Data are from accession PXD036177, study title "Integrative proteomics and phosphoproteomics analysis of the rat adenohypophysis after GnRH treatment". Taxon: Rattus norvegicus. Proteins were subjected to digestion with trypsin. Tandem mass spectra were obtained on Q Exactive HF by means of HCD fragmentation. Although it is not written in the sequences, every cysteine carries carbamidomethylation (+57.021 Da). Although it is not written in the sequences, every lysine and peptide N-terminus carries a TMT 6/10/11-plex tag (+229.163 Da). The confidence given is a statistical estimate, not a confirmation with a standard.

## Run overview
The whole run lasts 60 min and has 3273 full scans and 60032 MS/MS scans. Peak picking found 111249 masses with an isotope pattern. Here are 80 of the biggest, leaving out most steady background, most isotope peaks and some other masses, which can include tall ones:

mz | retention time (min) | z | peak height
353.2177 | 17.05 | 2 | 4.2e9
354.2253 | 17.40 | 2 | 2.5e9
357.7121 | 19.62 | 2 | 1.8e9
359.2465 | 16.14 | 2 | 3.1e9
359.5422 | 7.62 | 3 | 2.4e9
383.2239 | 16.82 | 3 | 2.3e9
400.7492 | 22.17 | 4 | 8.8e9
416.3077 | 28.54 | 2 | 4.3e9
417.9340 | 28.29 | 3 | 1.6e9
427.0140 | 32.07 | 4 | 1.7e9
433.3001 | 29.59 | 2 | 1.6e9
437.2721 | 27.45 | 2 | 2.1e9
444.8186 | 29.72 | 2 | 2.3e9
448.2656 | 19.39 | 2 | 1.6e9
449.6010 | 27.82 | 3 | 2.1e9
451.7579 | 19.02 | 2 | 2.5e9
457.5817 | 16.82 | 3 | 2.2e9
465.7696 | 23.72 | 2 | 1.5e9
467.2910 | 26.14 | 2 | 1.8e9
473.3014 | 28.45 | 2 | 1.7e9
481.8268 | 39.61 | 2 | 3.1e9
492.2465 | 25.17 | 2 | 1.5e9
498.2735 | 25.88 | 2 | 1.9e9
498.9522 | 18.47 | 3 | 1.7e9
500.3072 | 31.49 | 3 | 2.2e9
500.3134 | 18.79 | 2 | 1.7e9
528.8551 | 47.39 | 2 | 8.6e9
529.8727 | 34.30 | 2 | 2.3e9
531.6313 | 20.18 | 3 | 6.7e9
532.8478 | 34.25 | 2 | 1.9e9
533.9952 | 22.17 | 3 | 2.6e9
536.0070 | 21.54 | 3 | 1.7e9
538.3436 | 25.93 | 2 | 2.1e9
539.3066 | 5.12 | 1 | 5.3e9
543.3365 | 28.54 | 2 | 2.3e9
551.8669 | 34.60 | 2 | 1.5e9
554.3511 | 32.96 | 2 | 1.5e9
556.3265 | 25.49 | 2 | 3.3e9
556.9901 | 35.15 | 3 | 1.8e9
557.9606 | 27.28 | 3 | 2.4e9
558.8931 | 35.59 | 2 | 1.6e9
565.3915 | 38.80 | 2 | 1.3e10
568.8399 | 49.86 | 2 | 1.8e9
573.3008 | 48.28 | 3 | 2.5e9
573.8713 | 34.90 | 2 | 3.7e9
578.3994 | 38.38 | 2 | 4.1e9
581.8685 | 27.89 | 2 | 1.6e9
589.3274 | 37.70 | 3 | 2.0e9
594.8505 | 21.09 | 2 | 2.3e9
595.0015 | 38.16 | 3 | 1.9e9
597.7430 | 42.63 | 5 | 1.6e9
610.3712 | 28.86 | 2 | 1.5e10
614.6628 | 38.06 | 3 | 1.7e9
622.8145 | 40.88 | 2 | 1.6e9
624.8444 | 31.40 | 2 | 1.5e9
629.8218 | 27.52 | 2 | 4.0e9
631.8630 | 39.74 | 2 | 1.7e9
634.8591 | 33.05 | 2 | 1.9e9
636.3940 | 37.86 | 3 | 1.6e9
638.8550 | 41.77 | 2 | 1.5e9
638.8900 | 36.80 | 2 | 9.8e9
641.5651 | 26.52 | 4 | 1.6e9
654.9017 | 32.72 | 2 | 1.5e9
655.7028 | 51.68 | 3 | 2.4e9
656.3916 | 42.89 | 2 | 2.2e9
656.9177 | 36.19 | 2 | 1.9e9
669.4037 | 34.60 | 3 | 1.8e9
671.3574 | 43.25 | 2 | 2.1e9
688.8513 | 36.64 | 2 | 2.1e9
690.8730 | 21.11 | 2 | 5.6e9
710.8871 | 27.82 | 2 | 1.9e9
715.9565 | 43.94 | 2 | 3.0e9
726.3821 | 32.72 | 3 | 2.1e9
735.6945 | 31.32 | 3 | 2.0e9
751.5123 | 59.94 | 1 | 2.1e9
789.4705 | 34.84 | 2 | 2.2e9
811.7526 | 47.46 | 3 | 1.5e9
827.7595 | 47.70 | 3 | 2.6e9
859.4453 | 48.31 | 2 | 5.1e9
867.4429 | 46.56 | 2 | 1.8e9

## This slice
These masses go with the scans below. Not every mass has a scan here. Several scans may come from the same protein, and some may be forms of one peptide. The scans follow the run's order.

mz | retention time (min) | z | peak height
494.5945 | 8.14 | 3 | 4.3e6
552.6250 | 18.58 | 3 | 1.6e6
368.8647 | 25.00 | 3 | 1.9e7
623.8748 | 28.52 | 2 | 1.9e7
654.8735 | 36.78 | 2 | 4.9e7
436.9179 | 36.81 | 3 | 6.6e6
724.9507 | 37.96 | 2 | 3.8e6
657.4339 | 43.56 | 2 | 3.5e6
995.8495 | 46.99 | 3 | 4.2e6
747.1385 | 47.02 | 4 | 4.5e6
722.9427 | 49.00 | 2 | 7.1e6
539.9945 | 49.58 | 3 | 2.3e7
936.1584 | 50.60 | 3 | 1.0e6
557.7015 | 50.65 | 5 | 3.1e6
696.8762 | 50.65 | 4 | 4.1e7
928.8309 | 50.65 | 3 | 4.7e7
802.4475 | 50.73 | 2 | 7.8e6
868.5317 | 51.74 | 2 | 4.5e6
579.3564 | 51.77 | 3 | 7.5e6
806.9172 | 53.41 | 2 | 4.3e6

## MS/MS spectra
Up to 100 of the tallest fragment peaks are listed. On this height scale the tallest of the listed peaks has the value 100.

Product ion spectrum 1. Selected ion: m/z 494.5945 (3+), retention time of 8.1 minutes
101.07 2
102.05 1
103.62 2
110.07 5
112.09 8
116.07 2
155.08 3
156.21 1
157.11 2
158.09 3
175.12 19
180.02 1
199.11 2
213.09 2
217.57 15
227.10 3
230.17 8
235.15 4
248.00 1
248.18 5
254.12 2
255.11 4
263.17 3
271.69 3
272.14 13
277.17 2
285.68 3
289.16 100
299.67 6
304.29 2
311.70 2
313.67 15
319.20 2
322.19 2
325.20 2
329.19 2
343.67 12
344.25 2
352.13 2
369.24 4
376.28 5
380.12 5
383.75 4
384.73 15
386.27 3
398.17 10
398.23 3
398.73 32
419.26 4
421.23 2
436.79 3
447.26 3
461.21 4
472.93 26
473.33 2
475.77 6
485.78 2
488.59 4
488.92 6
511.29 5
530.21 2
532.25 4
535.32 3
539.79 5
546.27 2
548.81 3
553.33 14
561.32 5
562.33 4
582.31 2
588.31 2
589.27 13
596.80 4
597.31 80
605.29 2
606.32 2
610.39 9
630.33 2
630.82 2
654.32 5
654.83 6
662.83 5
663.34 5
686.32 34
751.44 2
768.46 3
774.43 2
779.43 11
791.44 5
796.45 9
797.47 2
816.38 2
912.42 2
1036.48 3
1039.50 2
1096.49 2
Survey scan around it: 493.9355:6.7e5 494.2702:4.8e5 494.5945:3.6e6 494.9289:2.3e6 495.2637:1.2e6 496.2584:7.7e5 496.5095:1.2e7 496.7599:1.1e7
Possible peptides:
  RPSPEPGAGDNR [99%]
From: Voltage-dependent T-type calcium channel subunit alpha-1H (Cacna1h, Q9EQ60)
Identified fragments:
ion	m/z
immonium E	102.05
immonium R-NH3	112.09
int(PG)	155.08
y1-H2O+	157.11
y1-NH3+	158.09
y1+	175.12
int(PE-CO)	199.11
int(PE)	227.10
cleaved tag	230.17
y2-NH3+	272.14
b3-NH3++	277.17
b3++	285.68
y2+	289.16
b4-H2O++	325.20
y7++	343.67
b1+	386.27
int(PGAGD)	398.17
b5++	398.73
b6++	447.26
y4+	461.21
b7++	475.77
p-H2O+++	488.59
p-NH3+++	488.92
b8++	511.29
y5+	532.25
b9++	539.79
b3-NH3+	553.33
b10-H2O++	588.31
y6+	589.27
b10++	597.31
b11++	654.32
b11++ iso1	654.83
y7+	686.32
a5+	768.46
b5-NH3+	779.43
b5+	796.45
y9+	912.42
y11+	1096.49

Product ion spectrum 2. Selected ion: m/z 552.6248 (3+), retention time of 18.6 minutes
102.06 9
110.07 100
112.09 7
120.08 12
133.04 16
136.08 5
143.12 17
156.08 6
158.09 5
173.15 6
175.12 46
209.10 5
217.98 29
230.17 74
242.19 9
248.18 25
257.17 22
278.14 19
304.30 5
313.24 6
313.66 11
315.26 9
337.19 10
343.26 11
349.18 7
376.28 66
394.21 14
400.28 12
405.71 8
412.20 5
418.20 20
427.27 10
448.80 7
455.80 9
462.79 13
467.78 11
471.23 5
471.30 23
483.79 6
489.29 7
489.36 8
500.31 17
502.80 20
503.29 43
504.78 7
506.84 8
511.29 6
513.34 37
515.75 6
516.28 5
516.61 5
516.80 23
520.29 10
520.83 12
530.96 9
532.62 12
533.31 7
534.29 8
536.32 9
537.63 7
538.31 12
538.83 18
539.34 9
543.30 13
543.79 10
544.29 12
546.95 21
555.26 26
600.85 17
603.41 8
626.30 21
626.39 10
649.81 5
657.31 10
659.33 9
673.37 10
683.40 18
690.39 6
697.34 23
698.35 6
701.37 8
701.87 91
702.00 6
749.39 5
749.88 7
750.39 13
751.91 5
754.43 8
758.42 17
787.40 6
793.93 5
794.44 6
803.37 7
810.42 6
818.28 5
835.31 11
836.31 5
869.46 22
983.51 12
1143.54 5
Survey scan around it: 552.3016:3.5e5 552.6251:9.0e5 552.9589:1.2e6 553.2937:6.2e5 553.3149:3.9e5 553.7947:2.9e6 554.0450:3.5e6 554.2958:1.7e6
Possible peptides:
  IGPEGADNCHK [99%]
From: Beta-catenin-like protein 1 (Ctnnbl1, Q4V8K2)
Identified fragments:
ion	m/z
immonium E	102.06
immonium H	110.07
immonium C(cam)	133.04
cleaved tag	230.17
y2++	257.17
a1+	315.26
y3++	337.19
b1+	343.26
y1+	376.28
y4++	394.21
b2+	400.28
y2+	513.34
y7++	515.75
p-NH3+++	546.95
y10++	657.31
y3+	673.37
b5+	683.40
b6+	754.43
y4+	787.40
b7+	869.46
b8+	983.51
b9+	1143.54

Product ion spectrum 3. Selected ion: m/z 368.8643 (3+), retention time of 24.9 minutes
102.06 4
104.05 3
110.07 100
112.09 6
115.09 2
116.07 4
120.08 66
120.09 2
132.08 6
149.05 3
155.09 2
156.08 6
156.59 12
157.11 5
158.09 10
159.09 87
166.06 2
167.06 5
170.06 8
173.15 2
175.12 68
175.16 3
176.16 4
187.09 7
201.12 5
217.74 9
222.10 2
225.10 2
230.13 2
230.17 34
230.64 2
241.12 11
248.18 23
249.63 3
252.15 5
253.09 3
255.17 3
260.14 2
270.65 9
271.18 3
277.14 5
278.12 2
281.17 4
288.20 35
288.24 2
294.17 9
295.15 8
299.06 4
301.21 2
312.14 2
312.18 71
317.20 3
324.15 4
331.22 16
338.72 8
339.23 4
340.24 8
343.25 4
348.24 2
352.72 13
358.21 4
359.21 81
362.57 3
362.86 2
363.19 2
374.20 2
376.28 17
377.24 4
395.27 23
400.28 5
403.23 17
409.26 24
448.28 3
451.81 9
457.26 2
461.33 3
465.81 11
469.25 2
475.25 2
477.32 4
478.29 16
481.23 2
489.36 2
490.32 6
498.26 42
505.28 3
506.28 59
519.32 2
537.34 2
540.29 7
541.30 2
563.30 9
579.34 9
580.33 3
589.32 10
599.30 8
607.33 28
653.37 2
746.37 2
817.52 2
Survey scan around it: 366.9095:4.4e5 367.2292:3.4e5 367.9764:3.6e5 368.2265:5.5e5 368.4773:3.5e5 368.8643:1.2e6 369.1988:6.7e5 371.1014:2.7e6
Possible peptides: unknown

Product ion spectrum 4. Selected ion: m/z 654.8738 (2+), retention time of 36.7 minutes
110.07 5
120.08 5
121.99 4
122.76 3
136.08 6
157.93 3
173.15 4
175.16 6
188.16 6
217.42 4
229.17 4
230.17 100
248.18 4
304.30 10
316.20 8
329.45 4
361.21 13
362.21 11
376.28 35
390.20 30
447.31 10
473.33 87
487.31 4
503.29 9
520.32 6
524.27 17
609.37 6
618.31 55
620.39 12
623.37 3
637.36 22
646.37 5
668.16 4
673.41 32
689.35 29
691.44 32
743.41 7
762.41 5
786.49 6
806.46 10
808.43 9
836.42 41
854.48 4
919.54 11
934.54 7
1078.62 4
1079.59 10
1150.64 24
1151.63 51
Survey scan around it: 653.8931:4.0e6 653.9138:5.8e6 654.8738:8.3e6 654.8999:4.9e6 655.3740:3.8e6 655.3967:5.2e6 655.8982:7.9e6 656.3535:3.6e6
Possible peptides:
  CLDAFPK [99%]
From: Glutathione S-transferase class-mu 26 kDa isozyme (P08515, Schistosoma japonicum)
Identified fragments:
ion	m/z
immonium F	120.08
cleaved tag	230.17
a1+	362.21
y1+	376.28
b1+	390.20
y2+	473.33
b2+	503.29
b3+	618.31
y3+	620.39
p-NH3++	646.37
b4+	689.35
y4+	691.44
y5+	806.46
a5+	808.43
b5+	836.42
y6+	919.54

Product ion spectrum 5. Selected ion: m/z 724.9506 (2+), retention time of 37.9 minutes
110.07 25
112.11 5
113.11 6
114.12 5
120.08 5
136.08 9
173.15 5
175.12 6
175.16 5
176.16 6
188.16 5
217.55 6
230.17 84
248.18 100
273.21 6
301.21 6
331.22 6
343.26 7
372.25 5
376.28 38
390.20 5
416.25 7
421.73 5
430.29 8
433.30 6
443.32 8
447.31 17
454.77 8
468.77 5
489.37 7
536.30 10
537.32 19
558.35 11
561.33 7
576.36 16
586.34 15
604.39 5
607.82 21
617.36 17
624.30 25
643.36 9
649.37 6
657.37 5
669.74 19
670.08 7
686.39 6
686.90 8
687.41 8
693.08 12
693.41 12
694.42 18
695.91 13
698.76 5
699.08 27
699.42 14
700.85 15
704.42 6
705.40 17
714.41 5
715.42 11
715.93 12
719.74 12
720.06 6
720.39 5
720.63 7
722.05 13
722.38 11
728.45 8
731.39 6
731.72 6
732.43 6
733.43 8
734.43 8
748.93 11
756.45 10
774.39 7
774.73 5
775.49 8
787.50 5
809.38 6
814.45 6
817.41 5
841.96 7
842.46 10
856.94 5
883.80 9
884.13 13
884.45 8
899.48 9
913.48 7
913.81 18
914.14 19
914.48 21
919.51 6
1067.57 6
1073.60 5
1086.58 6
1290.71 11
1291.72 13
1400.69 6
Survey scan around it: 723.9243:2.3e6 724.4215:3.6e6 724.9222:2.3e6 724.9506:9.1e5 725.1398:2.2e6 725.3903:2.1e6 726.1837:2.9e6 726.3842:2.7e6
Possible peptides:
  TVMLGTAAVK [50%]
From: Ras-related protein Rab-25 (Rab25, A6J685), if the peptide is right
Identified fragments:
ion	m/z
cleaved tag	230.17
b1+	331.22
y1+	376.28
b2+	430.29
b3+	561.33
y6+	775.49

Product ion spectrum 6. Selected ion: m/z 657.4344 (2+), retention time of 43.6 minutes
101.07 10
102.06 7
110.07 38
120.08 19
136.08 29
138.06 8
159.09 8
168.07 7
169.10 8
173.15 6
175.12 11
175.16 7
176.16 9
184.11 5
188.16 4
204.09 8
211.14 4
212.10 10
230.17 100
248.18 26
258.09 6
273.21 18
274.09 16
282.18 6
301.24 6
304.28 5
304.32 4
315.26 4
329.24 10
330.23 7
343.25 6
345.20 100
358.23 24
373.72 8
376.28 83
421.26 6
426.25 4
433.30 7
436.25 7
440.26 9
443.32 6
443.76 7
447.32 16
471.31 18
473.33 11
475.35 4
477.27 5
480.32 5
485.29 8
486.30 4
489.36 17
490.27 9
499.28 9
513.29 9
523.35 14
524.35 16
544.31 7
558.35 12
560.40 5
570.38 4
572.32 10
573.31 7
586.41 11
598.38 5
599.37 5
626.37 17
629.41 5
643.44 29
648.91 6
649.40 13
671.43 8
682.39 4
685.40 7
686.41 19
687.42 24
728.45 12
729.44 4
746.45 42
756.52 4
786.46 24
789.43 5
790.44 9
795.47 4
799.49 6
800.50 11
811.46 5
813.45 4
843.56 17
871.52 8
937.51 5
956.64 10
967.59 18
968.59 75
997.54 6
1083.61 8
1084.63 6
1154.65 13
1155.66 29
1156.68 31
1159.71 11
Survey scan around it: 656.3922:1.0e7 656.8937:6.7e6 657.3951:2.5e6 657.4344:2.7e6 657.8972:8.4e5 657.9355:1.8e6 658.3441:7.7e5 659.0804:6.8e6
Possible peptides:
  IQSLGPLK [99%]
From: inositol-1,4-bisphosphate 1-phosphatase (Inpp1, A0ABK0LV86)
Identified fragments:
ion	m/z
immonium Q	101.07
cleaved tag	230.17
a1+	315.26
b1+	343.25
y1+	376.28
a2+	443.32
b2+	471.31
y2+	489.36
b3+	558.35
y3+	586.41
y4+	643.44
p-NH3++	648.91
b4+	671.43
b5+	728.45
y5+	756.52
y6+	843.56

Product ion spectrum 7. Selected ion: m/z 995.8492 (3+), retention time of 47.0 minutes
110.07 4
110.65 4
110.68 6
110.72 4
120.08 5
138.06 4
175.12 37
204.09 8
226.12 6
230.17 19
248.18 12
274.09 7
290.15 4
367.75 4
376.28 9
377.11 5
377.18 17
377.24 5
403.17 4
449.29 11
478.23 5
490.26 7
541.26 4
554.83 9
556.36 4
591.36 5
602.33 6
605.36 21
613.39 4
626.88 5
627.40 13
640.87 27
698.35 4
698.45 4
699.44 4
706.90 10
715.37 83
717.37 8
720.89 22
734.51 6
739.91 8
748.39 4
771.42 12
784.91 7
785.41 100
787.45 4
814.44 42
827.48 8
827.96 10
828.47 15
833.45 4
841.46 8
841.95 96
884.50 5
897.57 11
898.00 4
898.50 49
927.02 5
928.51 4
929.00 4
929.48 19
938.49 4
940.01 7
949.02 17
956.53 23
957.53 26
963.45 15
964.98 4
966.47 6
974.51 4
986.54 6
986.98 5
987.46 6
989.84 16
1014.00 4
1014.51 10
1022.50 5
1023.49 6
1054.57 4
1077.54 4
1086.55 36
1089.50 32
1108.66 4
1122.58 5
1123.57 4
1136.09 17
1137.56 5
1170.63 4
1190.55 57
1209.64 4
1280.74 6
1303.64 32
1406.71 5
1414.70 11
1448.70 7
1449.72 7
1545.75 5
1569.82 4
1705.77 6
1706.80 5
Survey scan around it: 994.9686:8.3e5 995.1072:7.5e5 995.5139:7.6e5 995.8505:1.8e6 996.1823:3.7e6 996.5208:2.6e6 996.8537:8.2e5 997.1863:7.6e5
Possible peptides:
  FKYPNTACELLTCDVPQISDR [99%]
From: Protein phosphatase 6, regulatory subunit 2 (Ppp6r2, A0A0G2JV49)
Identified fragments:
ion	m/z
immonium F	120.08
y1+	175.12
int(PQ)	226.12
cleaved tag	230.17
y2+	290.15
b2++	367.75
int(TCD)	377.11
y3+	377.18
b1+	377.24
int(CEL)	403.17
b3++	449.29
y4+	490.26
int(PQISD)	541.26
b5++	554.83
b6++	605.36
b7++	640.87
y6-NH3+	698.35
y6+	715.37
b8++	720.89
b9++	785.41
y7+	814.44
b10-NH3++	833.45
b10++	841.95
b3+	897.57
b11++	898.50
y8+	929.48
b12-H2O++	940.01
b12++	949.02
y17-H2O++	987.46
p-H2O+++	989.84
b14-H2O++	1077.54
b14++	1086.55
y9+	1089.50
b5+	1108.66
b15++	1136.09
y10+	1190.55
b7+	1280.74
y11+	1303.64
y13+	1545.75
b9+	1569.82
Likely interfering peptide: ALAAAAEEPPPADTPAASVSAFDLGEQR (3+), giving b4+ 556.36, y5+ 602.33, b7+ 827.48, b8+ 956.53

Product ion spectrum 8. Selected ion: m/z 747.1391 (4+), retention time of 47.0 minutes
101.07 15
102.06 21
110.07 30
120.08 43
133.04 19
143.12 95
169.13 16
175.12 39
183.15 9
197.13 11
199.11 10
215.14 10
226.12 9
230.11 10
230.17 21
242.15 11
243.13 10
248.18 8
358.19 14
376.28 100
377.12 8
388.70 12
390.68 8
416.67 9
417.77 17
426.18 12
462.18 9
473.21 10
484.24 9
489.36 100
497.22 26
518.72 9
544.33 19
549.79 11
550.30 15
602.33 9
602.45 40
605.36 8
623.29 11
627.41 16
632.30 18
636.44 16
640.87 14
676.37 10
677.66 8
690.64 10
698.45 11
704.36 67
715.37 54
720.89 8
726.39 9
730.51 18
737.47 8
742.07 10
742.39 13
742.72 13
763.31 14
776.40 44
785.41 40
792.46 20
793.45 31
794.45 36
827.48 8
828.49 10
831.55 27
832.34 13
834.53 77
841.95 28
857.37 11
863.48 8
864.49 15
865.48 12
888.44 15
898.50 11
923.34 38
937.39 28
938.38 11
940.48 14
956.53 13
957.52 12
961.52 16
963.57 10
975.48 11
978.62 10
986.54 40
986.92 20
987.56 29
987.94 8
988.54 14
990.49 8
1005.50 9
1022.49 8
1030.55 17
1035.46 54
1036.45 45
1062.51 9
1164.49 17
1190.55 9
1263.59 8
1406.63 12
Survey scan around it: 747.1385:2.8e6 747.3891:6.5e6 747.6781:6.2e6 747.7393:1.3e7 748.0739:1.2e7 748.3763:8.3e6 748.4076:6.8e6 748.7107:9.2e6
Same neutral mass as scan 7, in a different charge state and at about the same time. Recurring here: that scan's b7++, b8++, b9++, b10++, b11++, y1+, y6+ and y10+.
Possible peptides:
  FKYPNTACELLTCDVPQISDR [90%]
From: Protein phosphatase 6, regulatory subunit 2 (Ppp6r2, A0A0G2JV49)
Identified fragments:
ion	m/z
immonium Q	101.07
immonium E	102.06
immonium F	120.08
immonium C(cam)	133.04
y1+	175.12
cleaved tag	230.17
y6++	358.19
b6++	605.36
b7++	640.87
y6+	715.37
b8++	720.89
b9++	785.41
b10++	841.95
b11++	898.50
y10+	1190.55
Likely interfering peptide: DCEECIQLEPTFIK (3+), giving y1+ 376.28, y2+ 489.36, y4+ 737.47, b4+ 763.31, y5+ 834.53, b5+ 923.34, y6+ 963.57, b7+ 1164.49

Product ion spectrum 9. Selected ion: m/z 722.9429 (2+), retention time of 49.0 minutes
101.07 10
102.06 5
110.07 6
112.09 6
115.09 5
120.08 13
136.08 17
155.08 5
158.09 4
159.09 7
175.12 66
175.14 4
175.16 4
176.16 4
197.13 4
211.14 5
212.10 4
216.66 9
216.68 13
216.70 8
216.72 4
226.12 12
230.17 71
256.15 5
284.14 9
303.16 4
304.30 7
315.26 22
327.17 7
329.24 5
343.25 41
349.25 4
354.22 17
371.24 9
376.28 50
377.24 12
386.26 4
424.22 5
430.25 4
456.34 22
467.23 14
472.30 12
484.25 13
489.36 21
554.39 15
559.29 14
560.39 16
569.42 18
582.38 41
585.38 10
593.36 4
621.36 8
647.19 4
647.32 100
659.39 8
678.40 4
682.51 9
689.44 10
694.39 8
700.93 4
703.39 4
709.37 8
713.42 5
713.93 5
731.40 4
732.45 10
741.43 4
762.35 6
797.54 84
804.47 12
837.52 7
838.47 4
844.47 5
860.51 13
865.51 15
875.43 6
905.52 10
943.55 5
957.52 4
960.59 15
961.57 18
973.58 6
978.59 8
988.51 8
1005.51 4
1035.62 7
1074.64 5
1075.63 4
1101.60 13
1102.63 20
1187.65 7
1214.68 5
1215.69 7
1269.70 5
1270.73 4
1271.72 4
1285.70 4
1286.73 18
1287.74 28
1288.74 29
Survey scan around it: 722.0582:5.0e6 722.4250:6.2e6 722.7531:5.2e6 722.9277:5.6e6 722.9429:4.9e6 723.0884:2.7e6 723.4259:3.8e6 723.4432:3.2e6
Possible peptides:
  IEIFQTLPVR [99%]
From: Neural cell adhesion molecule 2 (Ncam2, Q6RKB3)
Identified fragments:
ion	m/z
immonium Q	101.07
immonium E	102.06
immonium R-NH3	112.09
immonium F	120.08
y1-NH3+	158.09
y1+	175.12
cleaved tag	230.17
a1+	315.26
b1+	343.25
y3-NH3+	354.22
y3+	371.24
b2+	472.30
b3+	585.38
p-H2O++	713.93
b4+	732.45
b5+	860.51
b6-H2O+	943.55
y8+	973.58
b7+	1074.64
y9+	1102.63

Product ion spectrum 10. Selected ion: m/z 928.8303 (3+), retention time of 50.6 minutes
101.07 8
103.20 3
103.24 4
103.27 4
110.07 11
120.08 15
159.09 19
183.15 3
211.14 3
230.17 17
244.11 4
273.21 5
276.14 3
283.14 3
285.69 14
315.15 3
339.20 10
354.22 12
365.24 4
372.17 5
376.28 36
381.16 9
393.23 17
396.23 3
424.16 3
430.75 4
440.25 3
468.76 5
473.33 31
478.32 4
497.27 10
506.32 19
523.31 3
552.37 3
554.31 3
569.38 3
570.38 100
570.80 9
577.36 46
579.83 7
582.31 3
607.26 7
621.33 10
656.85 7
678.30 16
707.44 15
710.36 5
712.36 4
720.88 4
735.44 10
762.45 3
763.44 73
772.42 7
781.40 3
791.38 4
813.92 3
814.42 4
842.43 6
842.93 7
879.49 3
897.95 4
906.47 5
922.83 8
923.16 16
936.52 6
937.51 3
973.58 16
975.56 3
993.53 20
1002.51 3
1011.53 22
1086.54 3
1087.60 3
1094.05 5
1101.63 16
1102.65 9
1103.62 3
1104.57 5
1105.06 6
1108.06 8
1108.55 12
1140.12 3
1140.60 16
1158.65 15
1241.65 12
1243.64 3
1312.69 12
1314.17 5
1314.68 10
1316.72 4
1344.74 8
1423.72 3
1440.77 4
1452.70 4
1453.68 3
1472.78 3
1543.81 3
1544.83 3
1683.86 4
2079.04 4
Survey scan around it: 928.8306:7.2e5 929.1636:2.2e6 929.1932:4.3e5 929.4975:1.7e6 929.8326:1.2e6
Possible peptides:
  YIAWPLQGWQATFGGGDHPPK [99%]
From: Glutathione S-transferase class-mu 26 kDa isozyme (P08515, Schistosoma japonicum)
Identified fragments:
ion	m/z
immonium Q	101.07
immonium H	110.07
immonium F	120.08
immonium W	159.09
int(PL-CO)	183.15
int(PL)	211.14
cleaved tag	230.17
int(GW)	244.11
y3++	285.69
int(WQ)	315.15
int(PLQ)	339.20
y4++	354.22
a1+	365.24
int(QGW)	372.17
y1+	376.28
b1+	393.23
int(PLQG)	396.23
y6++	440.25
y7++	468.76
y2+	473.33
a2+	478.32
y8++	497.27
b2+	506.32
y3-H2O+	552.37
y3+	570.38
y9++	570.80
b3+	577.36
int(PLQGW)	582.31
y10++	621.33
y11++	656.85
y4+	707.44
int(PLQGWQ)	710.36
y12-NH3++	712.36
y12++	720.88
a4+	735.44
b4+	763.44
y13++	813.92
y13++ iso1	814.42
y14++	842.43
y14++ iso1	842.93
y6+	879.49
y15-NH3++	897.95
y15++	906.47
p-H2O+++	922.83
p-NH3+++	923.16
y7+	936.52
b6+	973.58
y8+	993.53
y17-H2O++	1002.51
y17++	1011.53
b7+	1101.63
y18++	1104.57
b18++	1108.06
b18++ iso1	1108.55
y9+	1140.60
b8+	1158.65
y10+	1241.65
y11+	1312.69
b9+	1344.74
y12-NH3+	1423.72
y12+	1440.77
b10+	1472.78
b11+	1543.81
y14+	1683.86

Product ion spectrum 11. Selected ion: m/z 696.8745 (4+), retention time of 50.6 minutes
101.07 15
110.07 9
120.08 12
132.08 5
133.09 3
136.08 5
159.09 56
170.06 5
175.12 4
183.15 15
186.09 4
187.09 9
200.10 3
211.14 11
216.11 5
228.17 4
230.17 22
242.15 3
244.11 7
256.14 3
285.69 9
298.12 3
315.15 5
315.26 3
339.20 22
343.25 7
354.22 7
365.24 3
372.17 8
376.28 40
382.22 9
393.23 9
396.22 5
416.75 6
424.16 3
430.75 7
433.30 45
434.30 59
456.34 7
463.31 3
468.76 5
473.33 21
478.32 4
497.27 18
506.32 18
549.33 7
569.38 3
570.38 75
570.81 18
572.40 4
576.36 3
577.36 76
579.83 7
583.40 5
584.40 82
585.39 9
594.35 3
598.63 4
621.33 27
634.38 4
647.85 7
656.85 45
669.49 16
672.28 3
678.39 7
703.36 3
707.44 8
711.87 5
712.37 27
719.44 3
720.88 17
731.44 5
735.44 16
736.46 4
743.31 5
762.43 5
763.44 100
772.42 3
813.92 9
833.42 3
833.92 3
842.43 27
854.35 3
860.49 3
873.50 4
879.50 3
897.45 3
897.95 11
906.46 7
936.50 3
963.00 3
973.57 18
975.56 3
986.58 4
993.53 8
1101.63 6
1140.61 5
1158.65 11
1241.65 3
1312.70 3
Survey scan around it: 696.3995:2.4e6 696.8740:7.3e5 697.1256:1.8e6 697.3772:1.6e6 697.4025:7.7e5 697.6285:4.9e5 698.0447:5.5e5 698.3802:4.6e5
The same neutral mass as scan 10, at another charge and at about the same time. Shared peaks include scan 10's y10+, y10++, y11+, y11++, y12++, y13++, y14++ and y15++.
Possible peptides:
  YIAWPLQGWQATFGGGDHPPK [99%]
From: Glutathione S-transferase class-mu 26 kDa isozyme (P08515, Schistosoma japonicum)
Identified fragments:
ion	m/z
immonium Q	101.07
immonium H	110.07
immonium F	120.08
immonium Y	136.08
immonium W	159.09
int(PL-CO)	183.15
int(QG)	186.09
int(QA)	200.10
int(PL)	211.14
int(GW-CO)	216.11
cleaved tag	230.17
int(LQ)	242.15
int(GW)	244.11
y3++	285.69
int(WQ)	315.15
int(PLQ)	339.20
y4++	354.22
a1+	365.24
int(QGW)	372.17
y1+	376.28
b1+	393.23
int(PLQG)	396.22
y7++	468.76
y2+	473.33
a2+	478.32
y8++	497.27
b2+	506.32
y3+	570.38
y9++	570.81
b3+	577.36
y10++	621.33
y11-H2O++	647.85
y11++	656.85
y4+	707.44
y12-H2O++	711.87
y12-NH3++	712.37
y12++	720.88
a4+	735.44
b4+	763.44
y13++	813.92
y14-H2O++	833.42
y14-NH3++	833.92
y14++	842.43
b5+	860.49
y6+	879.50
y15-H2O++	897.45
y15-NH3++	897.95
y15++	906.46
y7+	936.50
y16++	963.00
b6+	973.57
y8+	993.53
b7+	1101.63
y9+	1140.61
b8+	1158.65
y10+	1241.65
y11+	1312.70

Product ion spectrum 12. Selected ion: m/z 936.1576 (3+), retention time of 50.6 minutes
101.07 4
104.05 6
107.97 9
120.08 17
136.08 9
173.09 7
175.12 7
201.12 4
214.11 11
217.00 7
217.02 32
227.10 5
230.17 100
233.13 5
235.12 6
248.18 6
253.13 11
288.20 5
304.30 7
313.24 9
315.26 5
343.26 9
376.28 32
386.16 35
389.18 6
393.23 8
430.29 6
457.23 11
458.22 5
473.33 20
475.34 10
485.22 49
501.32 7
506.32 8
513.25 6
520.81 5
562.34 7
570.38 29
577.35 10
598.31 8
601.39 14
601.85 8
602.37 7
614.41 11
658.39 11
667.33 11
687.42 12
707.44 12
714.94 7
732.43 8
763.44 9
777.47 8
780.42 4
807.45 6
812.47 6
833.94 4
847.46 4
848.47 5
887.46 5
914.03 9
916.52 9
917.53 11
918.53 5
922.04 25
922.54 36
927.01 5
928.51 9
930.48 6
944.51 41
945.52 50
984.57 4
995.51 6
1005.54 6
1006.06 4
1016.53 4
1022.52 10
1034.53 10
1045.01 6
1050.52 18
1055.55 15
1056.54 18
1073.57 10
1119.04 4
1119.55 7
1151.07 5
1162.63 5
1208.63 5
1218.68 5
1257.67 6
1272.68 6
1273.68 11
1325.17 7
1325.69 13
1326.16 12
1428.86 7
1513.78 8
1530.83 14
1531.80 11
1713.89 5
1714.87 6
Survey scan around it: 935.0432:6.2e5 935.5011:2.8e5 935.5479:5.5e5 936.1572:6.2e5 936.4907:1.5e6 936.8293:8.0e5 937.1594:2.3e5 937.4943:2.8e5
Possible peptides:
  YIAWPLQGWQATFGGGDHPPK + a sodium ion in place of a proton (+21.982 Da) (site open) [40%]
From: Glutathione S-transferase class-mu 26 kDa isozyme (P08515, Schistosoma japonicum), if the peptide is right
Identified fragments:
ion	m/z
immonium Q	101.07
immonium F	120.08
immonium Y	136.08
cleaved tag	230.17
y1+	376.28
b1+	393.23
y2+	473.33
b2+	506.32
y3+	570.38
b3+	577.35
y4+	707.44
b4+	763.44
p-NH3+++	930.48
y17++	1022.52
b18++	1119.04
b18++ iso1	1119.55
y19++	1151.07

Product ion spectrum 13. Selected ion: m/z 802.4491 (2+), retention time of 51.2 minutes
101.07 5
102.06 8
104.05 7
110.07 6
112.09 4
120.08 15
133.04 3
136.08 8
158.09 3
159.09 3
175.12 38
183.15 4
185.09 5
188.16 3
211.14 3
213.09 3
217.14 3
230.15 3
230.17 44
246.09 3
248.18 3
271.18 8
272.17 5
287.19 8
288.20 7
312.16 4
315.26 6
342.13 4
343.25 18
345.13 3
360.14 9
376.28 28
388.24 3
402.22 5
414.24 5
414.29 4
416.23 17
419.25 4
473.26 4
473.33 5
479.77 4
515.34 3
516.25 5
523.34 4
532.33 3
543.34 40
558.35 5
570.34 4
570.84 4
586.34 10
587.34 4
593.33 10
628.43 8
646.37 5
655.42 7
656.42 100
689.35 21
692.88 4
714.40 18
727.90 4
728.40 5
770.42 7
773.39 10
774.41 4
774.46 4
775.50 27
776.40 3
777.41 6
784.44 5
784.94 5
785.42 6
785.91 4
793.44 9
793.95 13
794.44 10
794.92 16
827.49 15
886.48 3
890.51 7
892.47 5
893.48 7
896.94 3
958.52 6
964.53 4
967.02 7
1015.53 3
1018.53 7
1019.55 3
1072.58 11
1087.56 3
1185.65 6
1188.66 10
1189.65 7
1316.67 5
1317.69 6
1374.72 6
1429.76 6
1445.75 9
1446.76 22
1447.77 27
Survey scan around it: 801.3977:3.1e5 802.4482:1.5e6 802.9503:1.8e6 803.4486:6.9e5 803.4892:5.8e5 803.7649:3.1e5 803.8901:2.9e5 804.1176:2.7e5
Possible peptides:
  GEGLQLMNLMLR [99%]
From: Beta-catenin-like protein 1 (Ctnnbl1, Q4V8K2)
Identified fragments:
ion	m/z
immonium Q	101.07
immonium E	102.06
immonium M	104.05
immonium R-NH3	112.09
y1-NH3+	158.09
y1+	175.12
cleaved tag	230.17
y2-NH3+	271.18
b1+	287.19
y2+	288.20
a2+	388.24
y3-NH3+	402.22
b2+	416.23
y3+	419.25
b3+	473.26
y4+	532.33
a4+	558.35
b4+	586.34
y5+	646.37
b5+	714.40
y6+	777.41
p-H2O++	793.44
p-NH3++	793.95
b6+	827.49
y7+	890.51
b7+	958.52
y8+	1018.53
b8+	1072.58
b9+	1185.65
y10+	1188.66
b10+	1316.67
y11+	1317.69
b11+	1429.76

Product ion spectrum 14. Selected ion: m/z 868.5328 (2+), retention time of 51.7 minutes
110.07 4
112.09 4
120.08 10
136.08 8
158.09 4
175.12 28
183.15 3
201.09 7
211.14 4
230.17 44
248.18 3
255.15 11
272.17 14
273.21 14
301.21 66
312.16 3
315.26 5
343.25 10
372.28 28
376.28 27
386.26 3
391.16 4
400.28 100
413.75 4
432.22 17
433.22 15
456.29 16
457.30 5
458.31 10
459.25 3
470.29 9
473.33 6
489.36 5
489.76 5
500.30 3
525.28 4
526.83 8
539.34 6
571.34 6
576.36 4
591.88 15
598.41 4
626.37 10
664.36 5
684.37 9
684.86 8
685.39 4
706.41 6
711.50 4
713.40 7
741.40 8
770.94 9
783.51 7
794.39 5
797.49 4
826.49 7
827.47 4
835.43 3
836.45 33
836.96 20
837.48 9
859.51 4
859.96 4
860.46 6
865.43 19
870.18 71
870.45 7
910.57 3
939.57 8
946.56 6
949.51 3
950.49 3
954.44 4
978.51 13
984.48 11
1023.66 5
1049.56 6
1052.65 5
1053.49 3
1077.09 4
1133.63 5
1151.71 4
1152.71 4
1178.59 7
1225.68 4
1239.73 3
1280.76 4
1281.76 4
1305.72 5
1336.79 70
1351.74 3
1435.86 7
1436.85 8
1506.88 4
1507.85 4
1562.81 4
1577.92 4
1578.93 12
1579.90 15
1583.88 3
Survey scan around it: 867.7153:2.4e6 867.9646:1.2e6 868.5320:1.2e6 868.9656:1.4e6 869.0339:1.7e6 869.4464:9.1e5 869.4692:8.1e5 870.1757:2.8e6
Possible peptides:
  AVPSELLLVEAIPR [99%]
From: Acyl-CoA synthetase family member 3 (Acsf3, D3ZUX7)
Identified fragments:
ion	m/z
immonium R-NH3	112.09
y1-NH3+	158.09
y1+	175.12
cleaved tag	230.17
y2-NH3+	255.15
y2+	272.17
a1+	273.21
b1+	301.21
a2+	372.28
b2+	400.28
y4+	456.29
b5+	713.40
y7+	797.49
b6+	826.49
y8+	910.57
b7+	939.57
y9+	1023.66
b8+	1052.65
y10+	1152.71
y11+	1239.73
b10+	1280.76
b10+ iso1	1281.76
y12+	1336.79
y13+	1435.86
y13+ iso1	1436.85

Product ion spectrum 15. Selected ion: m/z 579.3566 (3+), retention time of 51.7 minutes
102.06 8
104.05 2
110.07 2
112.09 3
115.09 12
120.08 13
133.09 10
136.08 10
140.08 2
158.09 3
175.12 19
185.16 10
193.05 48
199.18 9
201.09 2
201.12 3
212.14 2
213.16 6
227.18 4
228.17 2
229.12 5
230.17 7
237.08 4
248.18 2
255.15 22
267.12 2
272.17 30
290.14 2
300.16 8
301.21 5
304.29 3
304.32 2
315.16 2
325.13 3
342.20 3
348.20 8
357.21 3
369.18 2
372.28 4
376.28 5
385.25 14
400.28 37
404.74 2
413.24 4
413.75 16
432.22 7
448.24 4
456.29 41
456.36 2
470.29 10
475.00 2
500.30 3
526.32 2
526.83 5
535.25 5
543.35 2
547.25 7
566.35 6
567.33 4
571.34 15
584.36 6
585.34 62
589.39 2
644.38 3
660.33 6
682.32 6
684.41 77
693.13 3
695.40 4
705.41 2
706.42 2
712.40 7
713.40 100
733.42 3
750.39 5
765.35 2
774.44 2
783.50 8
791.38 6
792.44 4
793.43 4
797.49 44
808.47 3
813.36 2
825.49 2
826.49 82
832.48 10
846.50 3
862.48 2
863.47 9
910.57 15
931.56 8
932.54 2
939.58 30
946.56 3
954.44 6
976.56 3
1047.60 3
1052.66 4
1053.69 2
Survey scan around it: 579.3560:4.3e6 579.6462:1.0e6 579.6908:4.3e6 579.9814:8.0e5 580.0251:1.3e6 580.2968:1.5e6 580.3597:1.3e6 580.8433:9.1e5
Same neutral mass as scan 14, in a different charge state and at about the same time. Recurring here: that scan's b6+, b7+, b8+, y1+, y2+, y4+, y7+ and y8+.
Possible peptides:
  AVPSELLLVEAIPR [99%]
From: Acyl-CoA synthetase family member 3 (Acsf3, D3ZUX7)
Identified fragments:
ion	m/z
immonium E	102.06
immonium R-NH3	112.09
y1-NH3+	158.09
y1+	175.12
int(LV-CO)	185.16
int(LL-CO)	199.18
int(EA)	201.09
int(VE-CO)	201.12
int(LV)	213.16
int(LL)	227.18
int(VE)	229.12
cleaved tag	230.17
y2-NH3+	255.15
y2+	272.17
int(VEA)	300.16
b1+	301.21
int(LVE)	342.20
a2+	372.28
y3+	385.25
b2+	400.28
int(LVEA)	413.24
y4+	456.29
b4-H2O+	566.35
y5-H2O+	567.33
b4+	584.36
y5+	585.34
y6+	684.41
b5-H2O+	695.40
b5+	713.40
y7+	797.49
b6-H2O+	808.47
b6+	826.49
y8+	910.57
b7+	939.58
b8+	1052.66

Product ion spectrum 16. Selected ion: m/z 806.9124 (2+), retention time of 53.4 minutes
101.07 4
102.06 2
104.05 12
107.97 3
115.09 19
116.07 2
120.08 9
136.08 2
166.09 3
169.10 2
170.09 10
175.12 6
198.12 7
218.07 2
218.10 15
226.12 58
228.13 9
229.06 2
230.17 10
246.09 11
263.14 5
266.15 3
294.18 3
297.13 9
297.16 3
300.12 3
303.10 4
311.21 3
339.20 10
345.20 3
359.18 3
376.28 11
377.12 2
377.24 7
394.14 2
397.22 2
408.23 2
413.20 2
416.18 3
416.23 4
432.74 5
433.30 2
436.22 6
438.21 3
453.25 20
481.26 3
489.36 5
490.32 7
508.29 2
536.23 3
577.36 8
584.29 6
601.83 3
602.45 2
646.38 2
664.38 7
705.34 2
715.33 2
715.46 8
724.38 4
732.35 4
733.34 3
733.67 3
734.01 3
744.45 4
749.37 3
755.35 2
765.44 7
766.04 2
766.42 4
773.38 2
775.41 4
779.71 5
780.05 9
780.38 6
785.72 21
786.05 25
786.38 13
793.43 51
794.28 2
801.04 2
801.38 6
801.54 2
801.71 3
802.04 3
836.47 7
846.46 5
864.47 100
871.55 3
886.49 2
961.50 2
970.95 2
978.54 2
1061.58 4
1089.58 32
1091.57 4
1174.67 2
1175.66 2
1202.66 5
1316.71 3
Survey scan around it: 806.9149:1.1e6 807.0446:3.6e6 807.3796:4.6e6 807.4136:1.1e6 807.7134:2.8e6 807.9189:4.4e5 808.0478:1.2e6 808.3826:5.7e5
Possible peptides:
  FLSSEAPQINMF [90%]
From: Acyl-CoA synthetase family member 3 (Acsf3, D3ZUX7)
Identified fragments:
ion	m/z
immonium Q	101.07
immonium E	102.06
immonium M	104.05
immonium F	120.08
y1+	166.09
cleaved tag	230.17
y2+	297.13
int(APQ)	297.16
int(PQI)	339.20
int(INM)	359.18
b1+	377.24
y3-NH3+	394.14
int(PQIN)	453.25
b2+	490.32
b3+	577.36
b4-H2O+	646.38
b4+	664.38
y6-NH3+	732.35
y6+	749.37
a5+	765.44
b5-H2O+	775.41
b5+	793.43
a6+	836.47
b6-H2O+	846.46
b6+	864.47
a8+	1061.58
b8+	1089.58
a9+	1174.67
a9+ iso1	1175.66
b9+	1202.66
b10+	1316.71

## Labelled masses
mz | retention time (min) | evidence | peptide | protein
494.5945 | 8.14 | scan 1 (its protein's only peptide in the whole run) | RPSPEPGAGDNR | Cacna1h (rests on one peptide)
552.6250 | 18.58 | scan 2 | IGPEGADNCHK | Ctnnbl1
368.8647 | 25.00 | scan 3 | unassigned | -
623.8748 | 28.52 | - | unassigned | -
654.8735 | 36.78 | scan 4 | CLDAFPK | Glutathione S-transferase class-mu 26 kDa isozyme (P08515)
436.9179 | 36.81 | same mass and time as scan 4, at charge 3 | CLDAFPK | Glutathione S-transferase class-mu 26 kDa isozyme (P08515)
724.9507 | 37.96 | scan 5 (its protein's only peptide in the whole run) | TVMLGTAAVK (only a guess) | Rab25, if the peptide is right (rests on one peptide)
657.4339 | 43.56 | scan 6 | IQSLGPLK | Inpp1
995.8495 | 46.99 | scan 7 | FKYPNTACELLTCDVPQISDR | Ppp6r2
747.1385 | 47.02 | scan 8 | FKYPNTACELLTCDVPQISDR | Ppp6r2
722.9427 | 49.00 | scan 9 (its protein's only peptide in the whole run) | IEIFQTLPVR | Ncam2 (rests on one peptide)
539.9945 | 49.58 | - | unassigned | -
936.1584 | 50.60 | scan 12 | YIAWPLQGWQATFGGGDHPPK with a sodium ion in place of a proton (+21.982 Da) (unlocalised) (only a guess) | Glutathione S-transferase class-mu 26 kDa isozyme (P08515), if the peptide is right
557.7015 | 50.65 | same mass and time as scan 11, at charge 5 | YIAWPLQGWQATFGGGDHPPK | Glutathione S-transferase class-mu 26 kDa isozyme (P08515)
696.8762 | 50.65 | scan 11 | YIAWPLQGWQATFGGGDHPPK | Glutathione S-transferase class-mu 26 kDa isozyme (P08515)
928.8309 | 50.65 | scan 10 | YIAWPLQGWQATFGGGDHPPK | Glutathione S-transferase class-mu 26 kDa isozyme (P08515)
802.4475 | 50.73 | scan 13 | GEGLQLMNLMLR | Ctnnbl1
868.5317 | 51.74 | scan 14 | AVPSELLLVEAIPR | Acsf3
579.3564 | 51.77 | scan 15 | AVPSELLLVEAIPR | Acsf3
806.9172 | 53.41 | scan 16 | FLSSEAPQINMF | Acsf3

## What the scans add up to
- Scans 2 and 13: 2 peptides of Beta-catenin-like protein 1 (Ctnnbl1, Q4V8K2). These scans cover residues 333-344 and 362-372 of its 563 residues.
- Scans 4, 10 and 11: 2 peptides of Glutathione S-transferase class-mu 26 kDa isozyme (P08515, Schistosoma japonicum). These scans cover residues 169-175 and 198-218 of its 218 residues. Scan 12 may belong here too.
- Scans 14, 15 and 16: 2 peptides of Acyl-CoA synthetase family member 3 (Acsf3, D3ZUX7). These scans cover residues 362-373 and 626-639 of its 666 residues.